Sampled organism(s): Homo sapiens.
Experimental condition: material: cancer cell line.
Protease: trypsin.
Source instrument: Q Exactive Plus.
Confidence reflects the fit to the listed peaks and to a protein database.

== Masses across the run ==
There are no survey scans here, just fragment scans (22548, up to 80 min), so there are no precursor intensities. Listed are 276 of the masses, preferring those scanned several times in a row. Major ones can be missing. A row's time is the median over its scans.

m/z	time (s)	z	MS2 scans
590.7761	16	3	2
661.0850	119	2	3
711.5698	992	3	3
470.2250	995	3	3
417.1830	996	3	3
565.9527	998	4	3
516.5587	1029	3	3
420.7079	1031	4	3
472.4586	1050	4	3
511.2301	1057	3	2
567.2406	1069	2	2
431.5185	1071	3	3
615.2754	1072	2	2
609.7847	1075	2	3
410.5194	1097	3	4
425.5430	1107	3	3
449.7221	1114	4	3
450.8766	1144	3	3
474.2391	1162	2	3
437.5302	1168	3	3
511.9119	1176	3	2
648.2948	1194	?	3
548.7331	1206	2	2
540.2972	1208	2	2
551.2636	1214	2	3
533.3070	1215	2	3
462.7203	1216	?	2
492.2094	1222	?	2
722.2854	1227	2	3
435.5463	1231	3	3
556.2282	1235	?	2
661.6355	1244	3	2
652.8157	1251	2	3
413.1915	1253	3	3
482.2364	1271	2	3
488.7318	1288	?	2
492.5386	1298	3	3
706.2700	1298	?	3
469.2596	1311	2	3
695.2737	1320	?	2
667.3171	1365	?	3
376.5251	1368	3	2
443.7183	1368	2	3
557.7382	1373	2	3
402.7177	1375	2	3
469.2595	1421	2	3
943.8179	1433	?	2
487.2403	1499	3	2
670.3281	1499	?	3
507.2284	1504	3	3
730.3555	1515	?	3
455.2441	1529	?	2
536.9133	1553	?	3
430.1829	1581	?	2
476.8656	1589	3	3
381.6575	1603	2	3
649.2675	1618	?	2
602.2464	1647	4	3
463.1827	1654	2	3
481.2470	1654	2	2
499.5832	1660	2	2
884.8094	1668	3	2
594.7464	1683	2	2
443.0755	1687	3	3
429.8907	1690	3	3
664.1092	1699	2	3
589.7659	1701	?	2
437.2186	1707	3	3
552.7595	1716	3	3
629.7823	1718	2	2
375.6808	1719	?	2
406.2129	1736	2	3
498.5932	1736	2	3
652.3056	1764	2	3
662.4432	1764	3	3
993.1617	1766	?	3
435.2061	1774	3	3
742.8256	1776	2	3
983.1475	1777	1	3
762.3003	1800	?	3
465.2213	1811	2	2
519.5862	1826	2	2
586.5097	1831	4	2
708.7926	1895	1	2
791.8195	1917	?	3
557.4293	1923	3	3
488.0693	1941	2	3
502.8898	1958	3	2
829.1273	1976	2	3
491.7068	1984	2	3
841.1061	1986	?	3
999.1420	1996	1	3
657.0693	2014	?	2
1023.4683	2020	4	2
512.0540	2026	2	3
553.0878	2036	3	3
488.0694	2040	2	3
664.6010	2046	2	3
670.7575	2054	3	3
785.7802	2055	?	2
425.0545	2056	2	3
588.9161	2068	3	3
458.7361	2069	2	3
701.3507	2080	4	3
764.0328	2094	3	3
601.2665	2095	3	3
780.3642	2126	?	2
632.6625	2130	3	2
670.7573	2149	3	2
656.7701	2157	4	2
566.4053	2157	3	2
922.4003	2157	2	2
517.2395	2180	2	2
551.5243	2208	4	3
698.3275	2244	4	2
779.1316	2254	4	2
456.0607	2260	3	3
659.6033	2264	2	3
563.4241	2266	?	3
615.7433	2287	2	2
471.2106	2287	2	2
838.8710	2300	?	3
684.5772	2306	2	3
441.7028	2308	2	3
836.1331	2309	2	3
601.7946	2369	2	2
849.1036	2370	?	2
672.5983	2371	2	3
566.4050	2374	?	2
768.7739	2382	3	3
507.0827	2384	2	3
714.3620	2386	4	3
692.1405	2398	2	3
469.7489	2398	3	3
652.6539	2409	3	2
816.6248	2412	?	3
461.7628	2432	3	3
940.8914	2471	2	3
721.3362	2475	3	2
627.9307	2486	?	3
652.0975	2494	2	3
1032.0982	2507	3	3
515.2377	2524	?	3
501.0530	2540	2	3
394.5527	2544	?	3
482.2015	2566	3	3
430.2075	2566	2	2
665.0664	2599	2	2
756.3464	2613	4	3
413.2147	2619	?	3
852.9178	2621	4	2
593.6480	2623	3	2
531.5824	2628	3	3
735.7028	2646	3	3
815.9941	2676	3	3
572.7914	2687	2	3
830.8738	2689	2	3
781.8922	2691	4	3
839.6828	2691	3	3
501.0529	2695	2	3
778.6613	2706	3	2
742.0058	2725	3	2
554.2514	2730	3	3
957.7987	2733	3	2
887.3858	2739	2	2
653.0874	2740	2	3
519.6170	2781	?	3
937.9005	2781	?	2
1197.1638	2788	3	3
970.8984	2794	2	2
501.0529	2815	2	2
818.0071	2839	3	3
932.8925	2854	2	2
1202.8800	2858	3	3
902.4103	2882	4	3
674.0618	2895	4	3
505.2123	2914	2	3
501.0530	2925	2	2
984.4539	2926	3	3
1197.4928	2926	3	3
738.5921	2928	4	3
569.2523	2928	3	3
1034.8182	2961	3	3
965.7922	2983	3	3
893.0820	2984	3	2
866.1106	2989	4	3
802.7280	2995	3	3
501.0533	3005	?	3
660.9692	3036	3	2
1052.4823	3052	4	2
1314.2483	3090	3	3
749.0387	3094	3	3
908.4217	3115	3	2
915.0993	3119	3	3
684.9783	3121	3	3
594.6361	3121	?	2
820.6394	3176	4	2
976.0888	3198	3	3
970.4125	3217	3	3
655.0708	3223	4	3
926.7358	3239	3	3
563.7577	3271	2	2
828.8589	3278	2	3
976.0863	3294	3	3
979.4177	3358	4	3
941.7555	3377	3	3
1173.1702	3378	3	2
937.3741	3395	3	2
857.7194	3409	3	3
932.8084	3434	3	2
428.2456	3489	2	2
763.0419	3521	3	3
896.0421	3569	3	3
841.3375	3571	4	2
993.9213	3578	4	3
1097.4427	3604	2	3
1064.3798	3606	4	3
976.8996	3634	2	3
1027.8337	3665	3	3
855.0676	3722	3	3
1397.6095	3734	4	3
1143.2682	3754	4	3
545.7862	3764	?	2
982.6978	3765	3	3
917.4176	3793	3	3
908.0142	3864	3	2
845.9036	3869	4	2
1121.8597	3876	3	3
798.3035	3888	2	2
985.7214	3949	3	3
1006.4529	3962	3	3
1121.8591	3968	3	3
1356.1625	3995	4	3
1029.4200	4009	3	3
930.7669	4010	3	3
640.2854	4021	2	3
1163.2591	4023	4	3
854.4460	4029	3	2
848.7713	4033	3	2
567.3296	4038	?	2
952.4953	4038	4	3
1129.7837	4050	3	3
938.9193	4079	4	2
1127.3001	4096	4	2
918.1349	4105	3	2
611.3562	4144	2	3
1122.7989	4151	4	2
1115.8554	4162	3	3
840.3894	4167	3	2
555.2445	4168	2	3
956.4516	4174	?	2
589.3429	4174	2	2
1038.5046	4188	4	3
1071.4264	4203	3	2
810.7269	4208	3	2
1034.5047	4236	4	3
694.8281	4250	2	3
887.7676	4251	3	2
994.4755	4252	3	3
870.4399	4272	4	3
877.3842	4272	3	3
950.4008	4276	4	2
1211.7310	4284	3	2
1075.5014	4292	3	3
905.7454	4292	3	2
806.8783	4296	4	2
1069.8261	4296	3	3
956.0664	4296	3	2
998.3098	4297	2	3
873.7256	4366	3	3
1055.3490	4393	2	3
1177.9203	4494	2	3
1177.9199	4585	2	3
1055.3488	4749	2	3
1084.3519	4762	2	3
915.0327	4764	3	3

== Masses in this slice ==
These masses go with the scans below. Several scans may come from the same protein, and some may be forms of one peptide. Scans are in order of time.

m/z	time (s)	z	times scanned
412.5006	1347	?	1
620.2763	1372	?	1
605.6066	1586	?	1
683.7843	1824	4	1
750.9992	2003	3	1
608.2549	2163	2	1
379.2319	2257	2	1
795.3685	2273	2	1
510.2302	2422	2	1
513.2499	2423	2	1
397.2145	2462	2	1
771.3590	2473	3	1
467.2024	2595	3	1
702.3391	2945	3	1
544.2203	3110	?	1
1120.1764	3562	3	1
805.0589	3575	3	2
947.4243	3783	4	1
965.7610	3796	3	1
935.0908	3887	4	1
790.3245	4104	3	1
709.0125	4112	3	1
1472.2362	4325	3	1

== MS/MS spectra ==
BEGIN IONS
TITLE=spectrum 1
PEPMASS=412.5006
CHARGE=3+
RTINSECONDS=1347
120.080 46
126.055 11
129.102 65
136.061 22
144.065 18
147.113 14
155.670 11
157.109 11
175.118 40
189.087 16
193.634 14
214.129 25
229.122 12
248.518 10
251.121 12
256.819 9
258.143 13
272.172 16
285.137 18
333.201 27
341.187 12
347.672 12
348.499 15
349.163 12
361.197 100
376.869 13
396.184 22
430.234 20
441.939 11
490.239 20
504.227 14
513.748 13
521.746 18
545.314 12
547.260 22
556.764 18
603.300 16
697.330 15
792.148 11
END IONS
Best candidate: RGFEGSC[Carbamidomethyl]S[Phospho]QK
Chance of being right: 65%
Runners-up: RGFEGS[Phospho]C[Carbamidomethyl]SQK, 35%
Identified fragments (top candidate): {"120.080": "immonium F", "129.102": "y1-H2O", "147.113": "y1", "214.129": "b2", "258.143": "y2-NH3", "333.201": "a3", "361.197": "b3", "490.239": "b4", "547.260": "b5"}

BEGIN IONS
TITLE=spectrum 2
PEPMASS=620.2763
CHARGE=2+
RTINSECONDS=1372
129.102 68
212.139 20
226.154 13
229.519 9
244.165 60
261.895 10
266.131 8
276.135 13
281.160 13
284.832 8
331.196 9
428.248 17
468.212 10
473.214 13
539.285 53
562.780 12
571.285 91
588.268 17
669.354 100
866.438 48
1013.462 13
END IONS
Best candidate: KM[Oxidation]S[Phospho]QPGSPSPK
Chance of being right: 99%
Identified fragments: {"129.102": "y1-H2O", "212.139": "b2-CH4SO", "226.154": "y2-H2O", "244.165": "y2", "276.135": "b2", "331.196": "y3", "428.248": "y4", "473.214": "b4-H3PO4", "571.285": "precursor-H3PO4²⁺", "669.354": "y7", "866.438": "y9-H3PO4", "1013.462": "y10-H3PO4"}

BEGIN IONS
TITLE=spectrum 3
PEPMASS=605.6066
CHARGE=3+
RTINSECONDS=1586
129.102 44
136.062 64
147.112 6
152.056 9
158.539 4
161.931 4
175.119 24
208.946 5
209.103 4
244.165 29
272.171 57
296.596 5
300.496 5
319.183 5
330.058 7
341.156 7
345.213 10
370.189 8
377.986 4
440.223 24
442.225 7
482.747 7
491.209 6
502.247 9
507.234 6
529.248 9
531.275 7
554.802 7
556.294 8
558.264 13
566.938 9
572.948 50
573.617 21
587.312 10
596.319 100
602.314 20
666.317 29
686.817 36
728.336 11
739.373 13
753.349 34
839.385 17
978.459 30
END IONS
Best candidate: S[Phospho]RDVPESPQHAADTPK
Chance of being right: 98%
Identified fragments: {"129.102": "y1-H2O", "147.112": "y1", "209.103": "HA internal", "244.165": "y2", "341.156": "b3-H3PO4", "345.213": "y3", "370.189": "y7²⁺", "440.223": "b4-H3PO4", "442.225": "y4-H2O", "482.747": "y9²⁺", "531.275": "y5", "558.264": "b10-H3PO4²⁺", "572.948": "precursor-H3PO4³⁺", "602.314": "y6", "666.317": "b6-H3PO4", "686.817": "b13-H3PO4²⁺", "739.373": "y7", "753.349": "b7-H3PO4", "978.459": "b9-H3PO4"}

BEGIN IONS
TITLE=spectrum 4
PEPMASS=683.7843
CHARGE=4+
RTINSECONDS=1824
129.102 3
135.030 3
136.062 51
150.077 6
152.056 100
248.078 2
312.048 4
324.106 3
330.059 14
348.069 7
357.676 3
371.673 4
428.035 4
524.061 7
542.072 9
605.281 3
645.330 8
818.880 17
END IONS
Best candidate: RS[Phospho]PALHGT[Phospho]PTAGC[Carbamidomethyl]GSRGPS[Phospho]PSASQR
Chance of being right: 30%
Runners-up: RS[Phospho]PALHGTPTAGC[Carbamidomethyl]GS[Phospho]RGPS[Phospho]PSASQR, 15%; RS[Phospho]PALHGTPT[Phospho]AGC[Carbamidomethyl]GSRGPS[Phospho]PSASQR, 5%; another sequence or form, 50%
Identified fragments (top candidate): {"324.106": "b2", "357.676": "y7-H3PO4²⁺", "371.673": "b6²⁺", "605.281": "b5", "645.330": "y6"}

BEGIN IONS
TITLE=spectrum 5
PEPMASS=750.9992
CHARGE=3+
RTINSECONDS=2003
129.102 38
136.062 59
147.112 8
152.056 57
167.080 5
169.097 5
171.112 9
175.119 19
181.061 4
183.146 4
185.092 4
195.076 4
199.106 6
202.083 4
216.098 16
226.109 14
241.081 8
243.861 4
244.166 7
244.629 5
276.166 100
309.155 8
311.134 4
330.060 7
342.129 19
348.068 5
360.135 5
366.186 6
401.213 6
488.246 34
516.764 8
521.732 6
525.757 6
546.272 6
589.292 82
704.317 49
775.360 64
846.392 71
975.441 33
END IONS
Best candidate: QDKPLS[Phospho]PAGSSQEAADTPDTR
Chance of being right: 65%
Runners-up: QDKPLSPAGSS[Phospho]QEAADTPDTR, 10%; QDKPLSPAGS[Phospho]SQEAADTPDTR, 10%
Identified fragments (top candidate): {"169.097": "PA internal", "171.112": "TP-CO internal", "175.119": "y1", "199.106": "TP internal", "216.098": "a2", "244.629": "y4²⁺", "276.166": "y2", "488.246": "y4", "525.757": "b11-H3PO4²⁺", "589.292": "y5", "704.317": "y6", "775.360": "y7", "846.392": "b7", "975.441": "y9"}

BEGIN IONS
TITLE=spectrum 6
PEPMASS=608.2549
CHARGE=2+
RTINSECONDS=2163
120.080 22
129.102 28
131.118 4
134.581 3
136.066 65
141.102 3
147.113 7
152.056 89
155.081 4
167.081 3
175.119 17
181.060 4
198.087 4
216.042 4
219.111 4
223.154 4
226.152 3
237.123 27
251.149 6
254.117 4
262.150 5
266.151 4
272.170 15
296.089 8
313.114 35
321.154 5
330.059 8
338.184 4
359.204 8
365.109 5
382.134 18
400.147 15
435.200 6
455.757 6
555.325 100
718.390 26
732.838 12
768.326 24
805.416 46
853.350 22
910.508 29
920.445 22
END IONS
Best candidate: S[Phospho]QDSYPVSPR
Chance of being right: 99%
Identified fragments: {"175.119": "y1", "198.087": "b2-H3PO4", "272.170": "y2", "313.114": "b3-H3PO4", "359.204": "y3", "400.147": "b4-H3PO4", "555.325": "y5", "718.390": "y6", "805.416": "y7", "920.445": "y8"}

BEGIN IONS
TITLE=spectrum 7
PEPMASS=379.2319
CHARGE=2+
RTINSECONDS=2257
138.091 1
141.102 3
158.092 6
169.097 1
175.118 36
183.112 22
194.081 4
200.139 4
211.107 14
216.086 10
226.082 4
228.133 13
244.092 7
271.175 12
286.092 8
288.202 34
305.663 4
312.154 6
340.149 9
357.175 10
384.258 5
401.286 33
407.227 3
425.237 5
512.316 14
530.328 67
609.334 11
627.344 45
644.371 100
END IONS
Best candidate: IGGELRI
Chance of being right: 80%
Runners-up: AGDLLLR, 5%; another sequence or form, 15%
Identified fragments (top candidate): {"200.139": "a3", "226.082": "GGE-H2O internal", "228.133": "b3", "244.092": "GGE internal", "271.175": "y2-NH3", "288.202": "y2", "357.175": "b4", "384.258": "y3-NH3", "401.286": "y3", "512.316": "y4-H2O", "530.328": "y4", "609.334": "b6-NH3", "627.344": "y6-NH3", "644.371": "y6"}

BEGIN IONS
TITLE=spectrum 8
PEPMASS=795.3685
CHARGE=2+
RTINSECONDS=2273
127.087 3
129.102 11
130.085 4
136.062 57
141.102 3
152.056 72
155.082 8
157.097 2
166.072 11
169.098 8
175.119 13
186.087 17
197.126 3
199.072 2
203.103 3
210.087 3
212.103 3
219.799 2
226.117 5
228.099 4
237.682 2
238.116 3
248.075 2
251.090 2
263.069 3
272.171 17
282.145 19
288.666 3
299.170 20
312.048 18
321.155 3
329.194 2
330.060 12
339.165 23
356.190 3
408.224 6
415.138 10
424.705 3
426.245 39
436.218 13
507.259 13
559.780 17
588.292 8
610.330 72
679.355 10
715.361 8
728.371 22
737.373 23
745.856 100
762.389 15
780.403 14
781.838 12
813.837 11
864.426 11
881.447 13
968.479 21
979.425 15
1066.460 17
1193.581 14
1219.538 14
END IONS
Best candidate: QGLGPASTTS[Phospho]PSPGPR
Chance of being right: 98%
Identified fragments: {"127.087": "GP-CO internal", "141.102": "PA-CO internal", "155.082": "GP internal", "169.098": "PA internal", "175.119": "y1", "186.087": "b2", "203.103": "TT internal", "226.117": "GPA internal", "272.171": "y2", "282.145": "b3-NH3", "299.170": "b3", "329.194": "y3", "339.165": "b4-NH3", "356.190": "b4", "426.245": "y4", "436.218": "b5-NH3", "507.259": "b6-NH3", "610.330": "y6", "679.355": "y7-H3PO4", "780.403": "y8-H3PO4", "881.447": "y9-H3PO4", "968.479": "y10-H3PO4", "979.425": "y9", "1066.460": "y10", "1193.581": "y13-H3PO4"}

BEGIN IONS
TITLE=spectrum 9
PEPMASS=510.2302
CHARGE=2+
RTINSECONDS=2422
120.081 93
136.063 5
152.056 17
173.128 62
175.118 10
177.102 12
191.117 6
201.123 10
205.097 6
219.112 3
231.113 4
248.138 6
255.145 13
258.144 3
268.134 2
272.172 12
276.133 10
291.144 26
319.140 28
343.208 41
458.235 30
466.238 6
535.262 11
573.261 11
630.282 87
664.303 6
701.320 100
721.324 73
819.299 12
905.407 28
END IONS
Best candidate: SIS[Phospho]DPPAPR
Chance of being right: 85%
Runners-up: S[Phospho]ISDPPAPR, 5%
Identified fragments (top candidate): {"173.128": "a2", "175.118": "y1", "201.123": "b2", "255.145": "y2-NH3", "272.172": "y2", "343.208": "y3"}

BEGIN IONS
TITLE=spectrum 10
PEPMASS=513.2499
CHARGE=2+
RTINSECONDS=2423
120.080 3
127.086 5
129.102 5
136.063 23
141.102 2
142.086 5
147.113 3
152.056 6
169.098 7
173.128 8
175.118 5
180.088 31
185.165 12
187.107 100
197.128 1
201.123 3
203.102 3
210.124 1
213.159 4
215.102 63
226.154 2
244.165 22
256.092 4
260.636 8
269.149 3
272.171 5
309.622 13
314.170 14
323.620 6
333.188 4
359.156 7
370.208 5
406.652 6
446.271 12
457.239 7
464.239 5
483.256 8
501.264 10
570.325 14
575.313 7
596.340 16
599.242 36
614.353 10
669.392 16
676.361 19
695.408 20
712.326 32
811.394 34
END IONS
Best candidate: DVVLSTS[Phospho]PK
Chance of being right: 75%
Runners-up: DVVLS[Phospho]TSPK, 15%; DVVLST[Phospho]SPK, 10%
Identified fragments (top candidate): {"129.102": "y1-H2O", "147.113": "y1", "173.128": "LS-CO internal", "185.165": "VL-CO internal", "187.107": "a2", "201.123": "LS internal", "213.159": "VL internal", "215.102": "b2", "226.154": "y2-H2O", "244.165": "y2", "314.170": "b3", "501.264": "y5-H3PO4", "599.242": "y5", "614.353": "y6-H3PO4", "712.326": "y6", "811.394": "y7"}

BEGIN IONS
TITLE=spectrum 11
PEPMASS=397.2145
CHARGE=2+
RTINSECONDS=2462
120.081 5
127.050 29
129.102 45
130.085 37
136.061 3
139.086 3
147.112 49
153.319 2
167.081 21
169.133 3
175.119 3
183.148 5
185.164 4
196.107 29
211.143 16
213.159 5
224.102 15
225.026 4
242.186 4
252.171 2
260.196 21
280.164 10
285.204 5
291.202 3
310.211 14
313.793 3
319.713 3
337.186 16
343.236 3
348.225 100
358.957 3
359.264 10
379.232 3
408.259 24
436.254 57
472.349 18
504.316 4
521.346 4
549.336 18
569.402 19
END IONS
Best candidate: GS[Phospho]PLVLK
Chance of being right: 99%
Identified fragments: {"127.050": "b2-H3PO4", "129.102": "y1-H2O", "130.085": "y1-NH3", "147.112": "y1", "183.148": "PL-CO internal", "185.164": "LV-CO internal", "211.143": "PL internal", "213.159": "LV internal", "224.102": "b3-H3PO4", "225.026": "b2", "242.186": "y2-H2O", "260.196": "y2", "285.204": "y5²⁺", "310.211": "PLV internal", "319.713": "y6-H3PO4²⁺", "337.186": "b4-H3PO4", "348.225": "precursor-H3PO4²⁺", "359.264": "y3", "436.254": "b5-H3PO4", "472.349": "y4", "549.336": "b6-H3PO4", "569.402": "y5"}

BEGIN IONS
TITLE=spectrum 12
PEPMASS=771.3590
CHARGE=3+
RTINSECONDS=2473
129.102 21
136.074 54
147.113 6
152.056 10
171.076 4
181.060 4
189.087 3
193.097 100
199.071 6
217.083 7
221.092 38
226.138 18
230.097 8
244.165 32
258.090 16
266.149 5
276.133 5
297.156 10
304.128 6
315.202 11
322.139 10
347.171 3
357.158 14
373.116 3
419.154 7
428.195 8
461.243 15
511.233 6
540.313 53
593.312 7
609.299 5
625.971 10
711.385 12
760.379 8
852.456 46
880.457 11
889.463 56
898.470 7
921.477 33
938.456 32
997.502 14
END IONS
Best candidate: GYTDPC[Carbamidomethyl]VATSLKS[Phospho]PSQPQAPK
Chance of being right: 98%
Identified fragments: {"129.102": "y1-H2O", "136.074": "immonium Y", "147.113": "y1", "171.076": "TS-H2O internal", "189.087": "TS internal", "193.097": "a2", "199.071": "TD-H2O internal", "217.083": "TD internal", "221.092": "b2", "230.097": "PC[Carbamidomethyl]-CO internal", "244.165": "y2", "258.090": "PC[Carbamidomethyl] internal", "297.156": "PQA internal", "304.128": "b3-H2O", "315.202": "y3", "322.139": "b3", "357.158": "PC[Carbamidomethyl]V internal", "373.116": "DPC[Carbamidomethyl] internal", "419.154": "b4-H2O", "428.195": "PC[Carbamidomethyl]VA internal", "461.243": "y9-H3PO4²⁺", "540.313": "y5", "609.299": "PSQPQA internal", "711.385": "y14-H3PO4²⁺", "760.379": "y14²⁺", "852.456": "y8", "889.463": "y17-H3PO4²⁺", "921.477": "y9-H3PO4", "938.456": "y17²⁺", "997.502": "y19-H3PO4²⁺"}

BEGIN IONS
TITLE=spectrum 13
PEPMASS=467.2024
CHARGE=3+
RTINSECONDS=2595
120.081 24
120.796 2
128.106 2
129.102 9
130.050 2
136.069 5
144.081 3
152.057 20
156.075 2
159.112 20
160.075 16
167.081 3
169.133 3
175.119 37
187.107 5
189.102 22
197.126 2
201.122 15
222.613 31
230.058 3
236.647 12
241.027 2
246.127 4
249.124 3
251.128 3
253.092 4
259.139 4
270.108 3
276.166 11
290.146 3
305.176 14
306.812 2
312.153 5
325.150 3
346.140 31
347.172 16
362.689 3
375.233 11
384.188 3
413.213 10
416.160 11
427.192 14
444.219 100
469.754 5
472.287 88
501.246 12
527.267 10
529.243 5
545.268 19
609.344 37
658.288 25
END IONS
Best candidate: SVS[Phospho]C[Carbamidomethyl]IEVTPGDR
Chance of being right: 90%
Runners-up: S[Phospho]VSC[Carbamidomethyl]IEVTPGDR, 5%
Identified fragments (top candidate): {"159.112": "a2", "175.119": "y1", "187.107": "b2", "201.122": "VT internal", "222.613": "y4²⁺", "270.108": "PGD internal", "290.146": "y2", "416.160": "b4-H3PO4", "427.192": "y4-NH3", "444.219": "y4", "529.243": "b5-H3PO4", "545.268": "y5", "658.288": "b6-H3PO4"}

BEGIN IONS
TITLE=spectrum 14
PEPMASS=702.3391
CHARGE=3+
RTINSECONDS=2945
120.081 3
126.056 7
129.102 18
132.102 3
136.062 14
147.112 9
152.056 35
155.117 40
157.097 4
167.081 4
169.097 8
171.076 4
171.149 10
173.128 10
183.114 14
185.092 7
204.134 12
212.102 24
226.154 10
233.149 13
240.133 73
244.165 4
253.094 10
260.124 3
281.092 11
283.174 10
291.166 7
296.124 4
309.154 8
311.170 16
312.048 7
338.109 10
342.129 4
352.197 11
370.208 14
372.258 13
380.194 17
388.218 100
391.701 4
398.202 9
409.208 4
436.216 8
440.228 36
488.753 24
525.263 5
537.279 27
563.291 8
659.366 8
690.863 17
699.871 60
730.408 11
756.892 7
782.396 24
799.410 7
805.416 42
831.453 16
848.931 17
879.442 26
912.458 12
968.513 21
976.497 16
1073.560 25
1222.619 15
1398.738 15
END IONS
Best candidate: S[Phospho]IGASPNPFSVHTATAVPSGK
Chance of being right: 99%
Identified fragments: {"120.081": "immonium F", "129.102": "y1-H2O", "147.112": "y1", "157.097": "SP-CO internal", "167.081": "SP-H2O internal", "183.114": "b2-H3PO4", "185.092": "SP internal", "204.134": "y2", "212.102": "PN internal", "240.133": "b3-H3PO4", "253.094": "a2", "281.092": "b2", "291.166": "y3", "309.154": "PNP internal", "311.170": "b4-H3PO4", "338.109": "b3", "370.208": "y4-H2O", "388.218": "y4", "398.202": "b5-H3PO4", "659.366": "y7", "690.863": "y14-H2O²⁺", "699.871": "y14²⁺", "730.408": "y8", "756.892": "y15²⁺", "805.416": "y16²⁺", "831.453": "y9", "848.931": "y17²⁺", "968.513": "y10", "1398.738": "y14"}

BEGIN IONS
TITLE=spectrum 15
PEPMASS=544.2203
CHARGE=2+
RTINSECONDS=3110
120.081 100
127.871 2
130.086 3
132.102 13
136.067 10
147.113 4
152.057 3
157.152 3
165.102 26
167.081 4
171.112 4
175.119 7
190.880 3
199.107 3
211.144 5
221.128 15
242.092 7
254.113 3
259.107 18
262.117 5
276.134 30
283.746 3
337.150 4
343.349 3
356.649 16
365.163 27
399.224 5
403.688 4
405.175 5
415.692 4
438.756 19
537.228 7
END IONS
Best candidate: FQEADS[Phospho]PTL
Chance of being right: 90%
Runners-up: FQEADSPT[Phospho]L, 5%
Identified fragments (top candidate): {"120.081": "immonium F", "132.102": "y1", "171.112": "PT-CO internal", "199.107": "PT internal", "259.107": "b2-NH3", "276.134": "b2", "399.224": "y4-H3PO4", "405.175": "b3"}

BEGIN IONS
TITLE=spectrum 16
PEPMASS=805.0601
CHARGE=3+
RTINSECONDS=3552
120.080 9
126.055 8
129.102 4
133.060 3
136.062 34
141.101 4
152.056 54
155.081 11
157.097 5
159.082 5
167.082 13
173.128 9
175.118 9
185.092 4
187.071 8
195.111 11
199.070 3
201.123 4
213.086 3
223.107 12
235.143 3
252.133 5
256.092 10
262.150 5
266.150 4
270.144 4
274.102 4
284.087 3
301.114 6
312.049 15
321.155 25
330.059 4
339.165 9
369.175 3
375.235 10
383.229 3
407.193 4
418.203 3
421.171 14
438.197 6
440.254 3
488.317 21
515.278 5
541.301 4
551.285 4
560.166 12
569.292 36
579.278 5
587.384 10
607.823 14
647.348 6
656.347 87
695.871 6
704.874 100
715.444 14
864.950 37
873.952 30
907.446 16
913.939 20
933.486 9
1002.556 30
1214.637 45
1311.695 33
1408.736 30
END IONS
Best candidate: GESLS[Phospho]LPGPSPPPDGTEQVIISR
Chance of being right: 50%
Runners-up: GESLSLPGPS[Phospho]PPPDGTEQVIISR, 45%
Identified fragments (top candidate): {"155.081": "PG internal", "157.097": "PS-CO internal", "167.082": "PS-H2O internal", "173.128": "SL-CO internal", "175.118": "y1", "185.092": "PS internal", "187.071": "b2", "195.111": "PP internal", "201.123": "SL internal", "213.086": "PD internal", "252.133": "PGP internal", "256.092": "b3-H2O", "262.150": "y2", "274.102": "b3", "339.165": "PGPS internal", "369.175": "b4-H2O", "375.235": "y3", "407.193": "PPPD internal", "488.317": "y4", "569.292": "b6-H3PO4", "587.384": "y5", "607.823": "y11²⁺", "647.348": "y12-H2O²⁺", "656.347": "y12²⁺", "695.871": "y13-H2O²⁺", "704.874": "y13²⁺", "715.444": "y6", "864.950": "y17-H2O²⁺", "873.952": "y17²⁺", "907.446": "b10-H3PO4", "1002.556": "y9", "1214.637": "y11", "1311.695": "y12", "1408.736": "y13"}

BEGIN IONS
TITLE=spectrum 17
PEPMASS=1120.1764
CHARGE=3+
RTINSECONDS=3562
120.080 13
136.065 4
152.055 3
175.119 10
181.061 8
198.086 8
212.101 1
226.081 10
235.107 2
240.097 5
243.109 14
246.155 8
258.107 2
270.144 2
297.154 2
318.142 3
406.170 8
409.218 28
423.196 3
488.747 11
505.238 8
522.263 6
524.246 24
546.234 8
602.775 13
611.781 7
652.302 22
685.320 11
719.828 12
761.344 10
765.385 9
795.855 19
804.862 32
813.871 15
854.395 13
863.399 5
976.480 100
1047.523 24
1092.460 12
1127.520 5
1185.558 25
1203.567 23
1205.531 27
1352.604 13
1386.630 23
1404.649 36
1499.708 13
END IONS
Best candidate: QNPTVGSHC[Carbamidomethyl]AGLFSTSVLGGSSS[Phospho]APNLQDYAR
Chance of being right: 35%
Runners-up: QNPTVGSHC[Carbamidomethyl]AGLFSTSVLGGSS[Phospho]SAPNLQDYAR, 35%; QNPTVGSHC[Carbamidomethyl]AGLFSTSVLGGS[Phospho]SSAPNLQDYAR, 10%; another sequence or form, 20%
Identified fragments (top candidate): {"120.080": "immonium F", "175.119": "y1", "212.101": "NP internal", "226.081": "b2-NH3", "235.107": "FS internal", "243.109": "b2", "246.155": "y2", "318.142": "y5-NH3²⁺", "409.218": "y3", "423.196": "b4-H2O", "488.747": "y8²⁺", "522.263": "b5-H2O", "524.246": "y4", "546.234": "b11-H2O²⁺", "602.775": "b12-H2O²⁺", "611.781": "b12²⁺", "652.302": "y5", "685.320": "b13²⁺", "719.828": "b14-H2O²⁺", "765.385": "y6", "813.871": "b16-H2O²⁺", "863.399": "b17-H2O²⁺", "976.480": "y8", "1047.523": "y9", "1092.460": "b11-NH3", "1203.567": "y11-H3PO4", "1205.531": "b12-NH3", "1352.604": "b13-NH3", "1404.649": "y14-H3PO4"}

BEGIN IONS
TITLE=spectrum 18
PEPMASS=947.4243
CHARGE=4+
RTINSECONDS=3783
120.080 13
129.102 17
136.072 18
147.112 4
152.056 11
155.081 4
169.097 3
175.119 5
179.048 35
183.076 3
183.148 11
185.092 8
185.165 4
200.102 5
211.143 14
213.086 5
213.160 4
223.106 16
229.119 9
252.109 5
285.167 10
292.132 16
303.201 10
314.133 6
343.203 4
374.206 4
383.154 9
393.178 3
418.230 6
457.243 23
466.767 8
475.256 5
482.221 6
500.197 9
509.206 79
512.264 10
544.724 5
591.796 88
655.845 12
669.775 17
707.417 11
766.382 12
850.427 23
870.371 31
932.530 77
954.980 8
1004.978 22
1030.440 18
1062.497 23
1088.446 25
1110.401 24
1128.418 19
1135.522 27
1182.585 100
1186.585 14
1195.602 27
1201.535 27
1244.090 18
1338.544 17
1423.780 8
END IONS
Best candidate: HNLFEDNM[Oxidation]ALPS[Phospho]ESVSS[Phospho]LTDLKPPTGSNQASPAR
Chance of being right: 15%
Runners-up: HNLFEDNM[Oxidation]ALPS[Phospho]ESVS[Phospho]SLTDLKPPTGSNQASPAR, 15%; HNLFEDNM[Oxidation]ALPSES[Phospho]VSS[Phospho]LTDLKPPTGSNQASPAR, 15%; HNLFEDNM[Oxidation]ALPSES[Phospho]VS[Phospho]SLTDLKPPTGSNQASPAR, 15%; another sequence or form, 40%
Identified fragments (top candidate): {"120.080": "immonium F", "169.097": "PA internal", "175.119": "y1", "183.148": "LP-CO internal", "185.092": "SP internal", "200.102": "QA internal", "211.143": "LP internal", "229.119": "DL internal", "252.109": "b2", "343.203": "y3", "475.256": "y14³⁺", "500.197": "b8-H2O²⁺", "509.206": "b8²⁺", "512.264": "b4", "544.724": "b9²⁺", "591.796": "y12²⁺", "655.845": "y13²⁺", "870.371": "b7", "954.980": "y19-H3PO4²⁺", "1088.446": "b9", "1182.585": "y12", "1201.535": "b10", "1423.780": "y14"}

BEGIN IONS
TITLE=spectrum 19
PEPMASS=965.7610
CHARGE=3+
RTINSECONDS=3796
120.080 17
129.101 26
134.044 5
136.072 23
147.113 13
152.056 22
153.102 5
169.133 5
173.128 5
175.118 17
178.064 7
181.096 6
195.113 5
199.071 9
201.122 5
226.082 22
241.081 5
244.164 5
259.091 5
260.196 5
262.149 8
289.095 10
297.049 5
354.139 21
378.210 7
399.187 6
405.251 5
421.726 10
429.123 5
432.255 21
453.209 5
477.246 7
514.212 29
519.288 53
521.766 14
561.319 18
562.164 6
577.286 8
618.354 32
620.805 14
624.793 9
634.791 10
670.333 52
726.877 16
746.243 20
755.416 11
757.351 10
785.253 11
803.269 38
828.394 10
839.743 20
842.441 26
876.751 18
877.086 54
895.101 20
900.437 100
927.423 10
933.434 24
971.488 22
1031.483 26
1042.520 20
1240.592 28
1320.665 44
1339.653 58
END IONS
Best candidate: VTPT[Phospho]KESYTEEIVS[Phospho]EAESHVSGISR
Chance of being right: 65%
Runners-up: VT[Phospho]PTKESYTEEIVS[Phospho]EAESHVSGISR, 25%; VTPTKES[Phospho]YTEEIVS[Phospho]EAESHVSGISR, 5%
Identified fragments (top candidate): {"173.128": "a2", "175.118": "y1", "201.122": "b2", "262.149": "y2", "354.139": "ESH internal", "378.210": "y7²⁺", "421.726": "y8²⁺", "432.255": "y4", "453.209": "ESHV internal", "477.246": "y9-H2O²⁺", "519.288": "y5", "521.766": "y10²⁺", "577.286": "y11-H2O²⁺", "618.354": "y6", "620.805": "y12-H3PO4²⁺", "670.333": "y13-H3PO4²⁺", "726.877": "y14-H3PO4²⁺", "755.416": "y7", "842.441": "y8", "971.488": "y9", "1031.483": "y19-H3PO4²⁺", "1042.520": "y10", "1240.592": "y12-H3PO4", "1339.653": "y13-H3PO4"}

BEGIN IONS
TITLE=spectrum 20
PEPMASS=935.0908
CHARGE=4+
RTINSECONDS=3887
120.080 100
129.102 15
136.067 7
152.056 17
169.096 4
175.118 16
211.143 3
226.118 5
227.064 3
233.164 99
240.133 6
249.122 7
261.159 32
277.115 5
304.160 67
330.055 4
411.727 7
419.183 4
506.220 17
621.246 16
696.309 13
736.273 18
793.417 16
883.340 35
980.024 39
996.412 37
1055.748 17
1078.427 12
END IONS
Best candidate: LFEDDDS[Phospho]NEKLFDEEEDS[Phospho]S[Phospho]EKLFDDSDER
Chance of being right: 70%
Runners-up: another sequence or form, 30%
Identified fragments: {"120.080": "immonium F", "175.118": "y1", "233.164": "a2", "249.122": "FE-CO internal", "261.159": "b2", "277.115": "FE internal", "304.160": "y2", "419.183": "y3", "506.220": "y4", "621.246": "y5", "736.273": "y6", "883.340": "y7"}

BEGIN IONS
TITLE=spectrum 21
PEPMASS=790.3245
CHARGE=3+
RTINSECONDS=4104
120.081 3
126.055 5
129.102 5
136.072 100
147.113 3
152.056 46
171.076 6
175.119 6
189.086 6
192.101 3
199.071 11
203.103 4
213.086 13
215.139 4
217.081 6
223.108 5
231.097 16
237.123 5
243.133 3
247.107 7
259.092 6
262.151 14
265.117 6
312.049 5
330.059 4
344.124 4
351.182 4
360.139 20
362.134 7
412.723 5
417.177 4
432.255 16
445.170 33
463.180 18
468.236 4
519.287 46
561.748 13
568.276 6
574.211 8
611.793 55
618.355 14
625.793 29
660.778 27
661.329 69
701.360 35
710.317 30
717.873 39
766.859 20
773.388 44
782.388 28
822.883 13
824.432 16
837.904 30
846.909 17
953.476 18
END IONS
Best candidate: ESYTEEIVS[Phospho]EAES[Phospho]HVSGISR
Chance of being right: 99%
Identified fragments: {"175.119": "y1", "189.086": "a2", "199.071": "b2-H2O", "217.081": "b2", "262.151": "y2", "360.139": "TEE internal", "362.134": "b3-H2O", "412.723": "y8-H3PO4²⁺", "432.255": "y4", "463.180": "b4-H2O", "519.287": "y5", "561.748": "y10²⁺", "618.355": "y6", "660.778": "y12-H3PO4²⁺", "710.317": "y13-H3PO4²⁺", "766.859": "y14-H3PO4²⁺", "824.432": "y8-H3PO4", "953.476": "y9-H3PO4"}

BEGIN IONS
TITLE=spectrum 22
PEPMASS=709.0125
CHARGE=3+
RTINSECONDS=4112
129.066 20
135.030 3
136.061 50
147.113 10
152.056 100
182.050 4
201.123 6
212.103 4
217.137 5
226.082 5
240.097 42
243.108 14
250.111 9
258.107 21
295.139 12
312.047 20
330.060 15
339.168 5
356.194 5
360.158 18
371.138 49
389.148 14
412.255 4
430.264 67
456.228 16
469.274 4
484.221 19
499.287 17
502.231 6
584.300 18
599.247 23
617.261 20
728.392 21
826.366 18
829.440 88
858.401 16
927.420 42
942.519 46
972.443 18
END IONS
Best candidate: EQMIDLQNLLTTQS[Phospho]PSVK
Chance of being right: 98%
Identified fragments: {"147.113": "y1", "240.097": "b2-H2O", "243.108": "QN internal", "258.107": "b2", "356.194": "LQN internal", "360.158": "MID internal", "371.138": "b3-H2O", "389.148": "b3", "412.255": "y4-H2O", "430.264": "y4", "469.274": "LQNL internal", "484.221": "b4-H2O", "499.287": "y5-H3PO4", "502.231": "b4", "599.247": "b5-H2O", "617.261": "b5", "728.392": "y7-H3PO4", "826.366": "y7", "829.440": "y8-H3PO4", "858.401": "b7", "927.420": "y8", "942.519": "y9-H3PO4", "972.443": "b8"}

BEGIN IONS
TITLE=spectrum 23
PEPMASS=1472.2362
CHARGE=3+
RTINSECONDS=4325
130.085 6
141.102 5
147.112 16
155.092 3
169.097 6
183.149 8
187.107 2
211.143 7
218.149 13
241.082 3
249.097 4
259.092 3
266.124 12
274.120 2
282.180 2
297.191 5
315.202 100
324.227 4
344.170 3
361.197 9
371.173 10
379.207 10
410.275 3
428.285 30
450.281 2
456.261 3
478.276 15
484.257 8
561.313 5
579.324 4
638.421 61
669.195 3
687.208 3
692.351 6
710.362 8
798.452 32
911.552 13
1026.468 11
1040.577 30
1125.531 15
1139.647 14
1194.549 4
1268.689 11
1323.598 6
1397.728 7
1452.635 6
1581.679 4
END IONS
Best candidate: HQIVTMSNDVS[Phospho]EEES[Phospho]EEEEEDS[Phospho]DEEEVELC[Carbamidomethyl]PILPAK
Chance of being right: 95%
Identified fragments: {"130.085": "y1-NH3", "141.102": "PA-CO internal", "147.112": "y1", "169.097": "PA internal", "183.149": "PI-CO internal", "211.143": "PI internal", "218.149": "y2", "241.082": "EE-H2O internal", "249.097": "b2-NH3", "259.092": "EE internal", "266.124": "b2", "274.120": "LC[Carbamidomethyl] internal", "282.180": "LPA internal", "297.191": "y3-H2O", "315.202": "y3", "324.227": "PIL internal", "361.197": "b3-H2O", "371.173": "LC[Carbamidomethyl]P internal", "379.207": "b3", "410.275": "y4-H2O", "428.285": "y4", "450.281": "a4", "478.276": "b4", "484.257": "LC[Carbamidomethyl]PI internal", "561.313": "b5-H2O", "579.324": "b5", "638.421": "y6", "692.351": "b6-H2O", "710.362": "b6", "798.452": "y7", "1026.468": "b9", "1040.577": "y9", "1125.531": "b10", "1139.647": "y10", "1194.549": "b11-H3PO4", "1268.689": "y11", "1323.598": "b12-H3PO4", "1397.728": "y12", "1452.635": "b13-H3PO4", "1581.679": "b14-H3PO4"}

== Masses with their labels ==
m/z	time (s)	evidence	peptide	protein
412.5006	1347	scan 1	RGFEGSC[Carbamidomethyl]S[Phospho]QK (site uncertain)	HTATSF1
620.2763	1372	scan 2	KM[Oxidation]S[Phospho]QPGSPSPK	CHD4
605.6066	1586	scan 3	S[Phospho]RDVPESPQHAADTPK	YJU2B
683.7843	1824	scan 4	RS[Phospho]PALHGT[Phospho]PTAGC[Carbamidomethyl]GSRGPS[Phospho]PSASQR (only a guess)	SLX4, if the peptide is right
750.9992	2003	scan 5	QDKPLS[Phospho]PAGSSQEAADTPDTR (site uncertain)	YJU2B
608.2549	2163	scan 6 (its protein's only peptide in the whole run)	S[Phospho]QDSYPVSPR	RANBP9 (rests on one peptide)
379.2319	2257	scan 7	IGGELRI (uncertain)	LRATD2, if the peptide is right
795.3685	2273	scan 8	QGLGPASTTS[Phospho]PSPGPR	ARHGAP4
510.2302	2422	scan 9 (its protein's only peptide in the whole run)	SIS[Phospho]DPPAPR (site uncertain)	GNAS (rests on one peptide)
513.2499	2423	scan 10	DVVLSTS[Phospho]PK (site uncertain)	USP36
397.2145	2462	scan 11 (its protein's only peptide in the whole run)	GS[Phospho]PLVLK	ANKRD11 (rests on one peptide)
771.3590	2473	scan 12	GYTDPC[Carbamidomethyl]VATSLKS[Phospho]PSQPQAPK	HSH2D
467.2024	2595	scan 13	SVS[Phospho]C[Carbamidomethyl]IEVTPGDR (site uncertain)	HSH2D
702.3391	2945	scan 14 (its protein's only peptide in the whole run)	S[Phospho]IGASPNPFSVHTATAVPSGK	POLA1 (rests on one peptide)
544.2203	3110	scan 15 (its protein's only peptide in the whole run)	FQEADS[Phospho]PTL (site uncertain)	ITGB7 (rests on one peptide)
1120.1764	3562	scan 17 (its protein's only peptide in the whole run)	QNPTVGSHC[Carbamidomethyl]AGLFSTSVLGGSSS[Phospho]APNLQDYAR (only a guess)	PPIP5K2, if the peptide is right (rests on one peptide)
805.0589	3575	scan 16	GESLS[Phospho]LPGPSPPPDGTEQVIISR (site uncertain)	NIBAN1
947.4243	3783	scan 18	HNLFEDNM[Oxidation]ALPS[Phospho]ESVSS[Phospho]LTDLKPPTGSNQASPAR (only a guess)	NIBAN1, if the peptide is right
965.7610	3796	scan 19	VTPT[Phospho]KESYTEEIVS[Phospho]EAESHVSGISR (site uncertain)	DNTTIP2
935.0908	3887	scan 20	LFEDDDS[Phospho]NEKLFDEEEDS[Phospho]S[Phospho]EKLFDDSDER (uncertain)	HTATSF1, if the peptide is right
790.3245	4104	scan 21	ESYTEEIVS[Phospho]EAES[Phospho]HVSGISR	DNTTIP2
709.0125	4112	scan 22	EQMIDLQNLLTTQS[Phospho]PSVK	UTP14A
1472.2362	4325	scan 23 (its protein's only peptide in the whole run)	HQIVTMSNDVS[Phospho]EEES[Phospho]EEEEEDS[Phospho]DEEEVELC[Carbamidomethyl]PILPAK	NPM3 (rests on one peptide)

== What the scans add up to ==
- Scans 3 and 5: 2 peptides of Probable splicing factor YJU2B (YJU2B, P13994). These scans cover residues 300-315 and 357-377 of its 396 residues.
- Scans 12 and 13: 2 peptides of Hematopoietic SH2 domain-containing protein (HSH2D, Q96JZ2). These scans cover residues 264-284 and 296-307 of its 352 residues.
- Scans 19 and 21: 2 peptides of Deoxynucleotidyltransferase terminal-interacting protein 2 (DNTTIP2, Q5QJE6). These scans cover residues 128-152 of its 756 residues.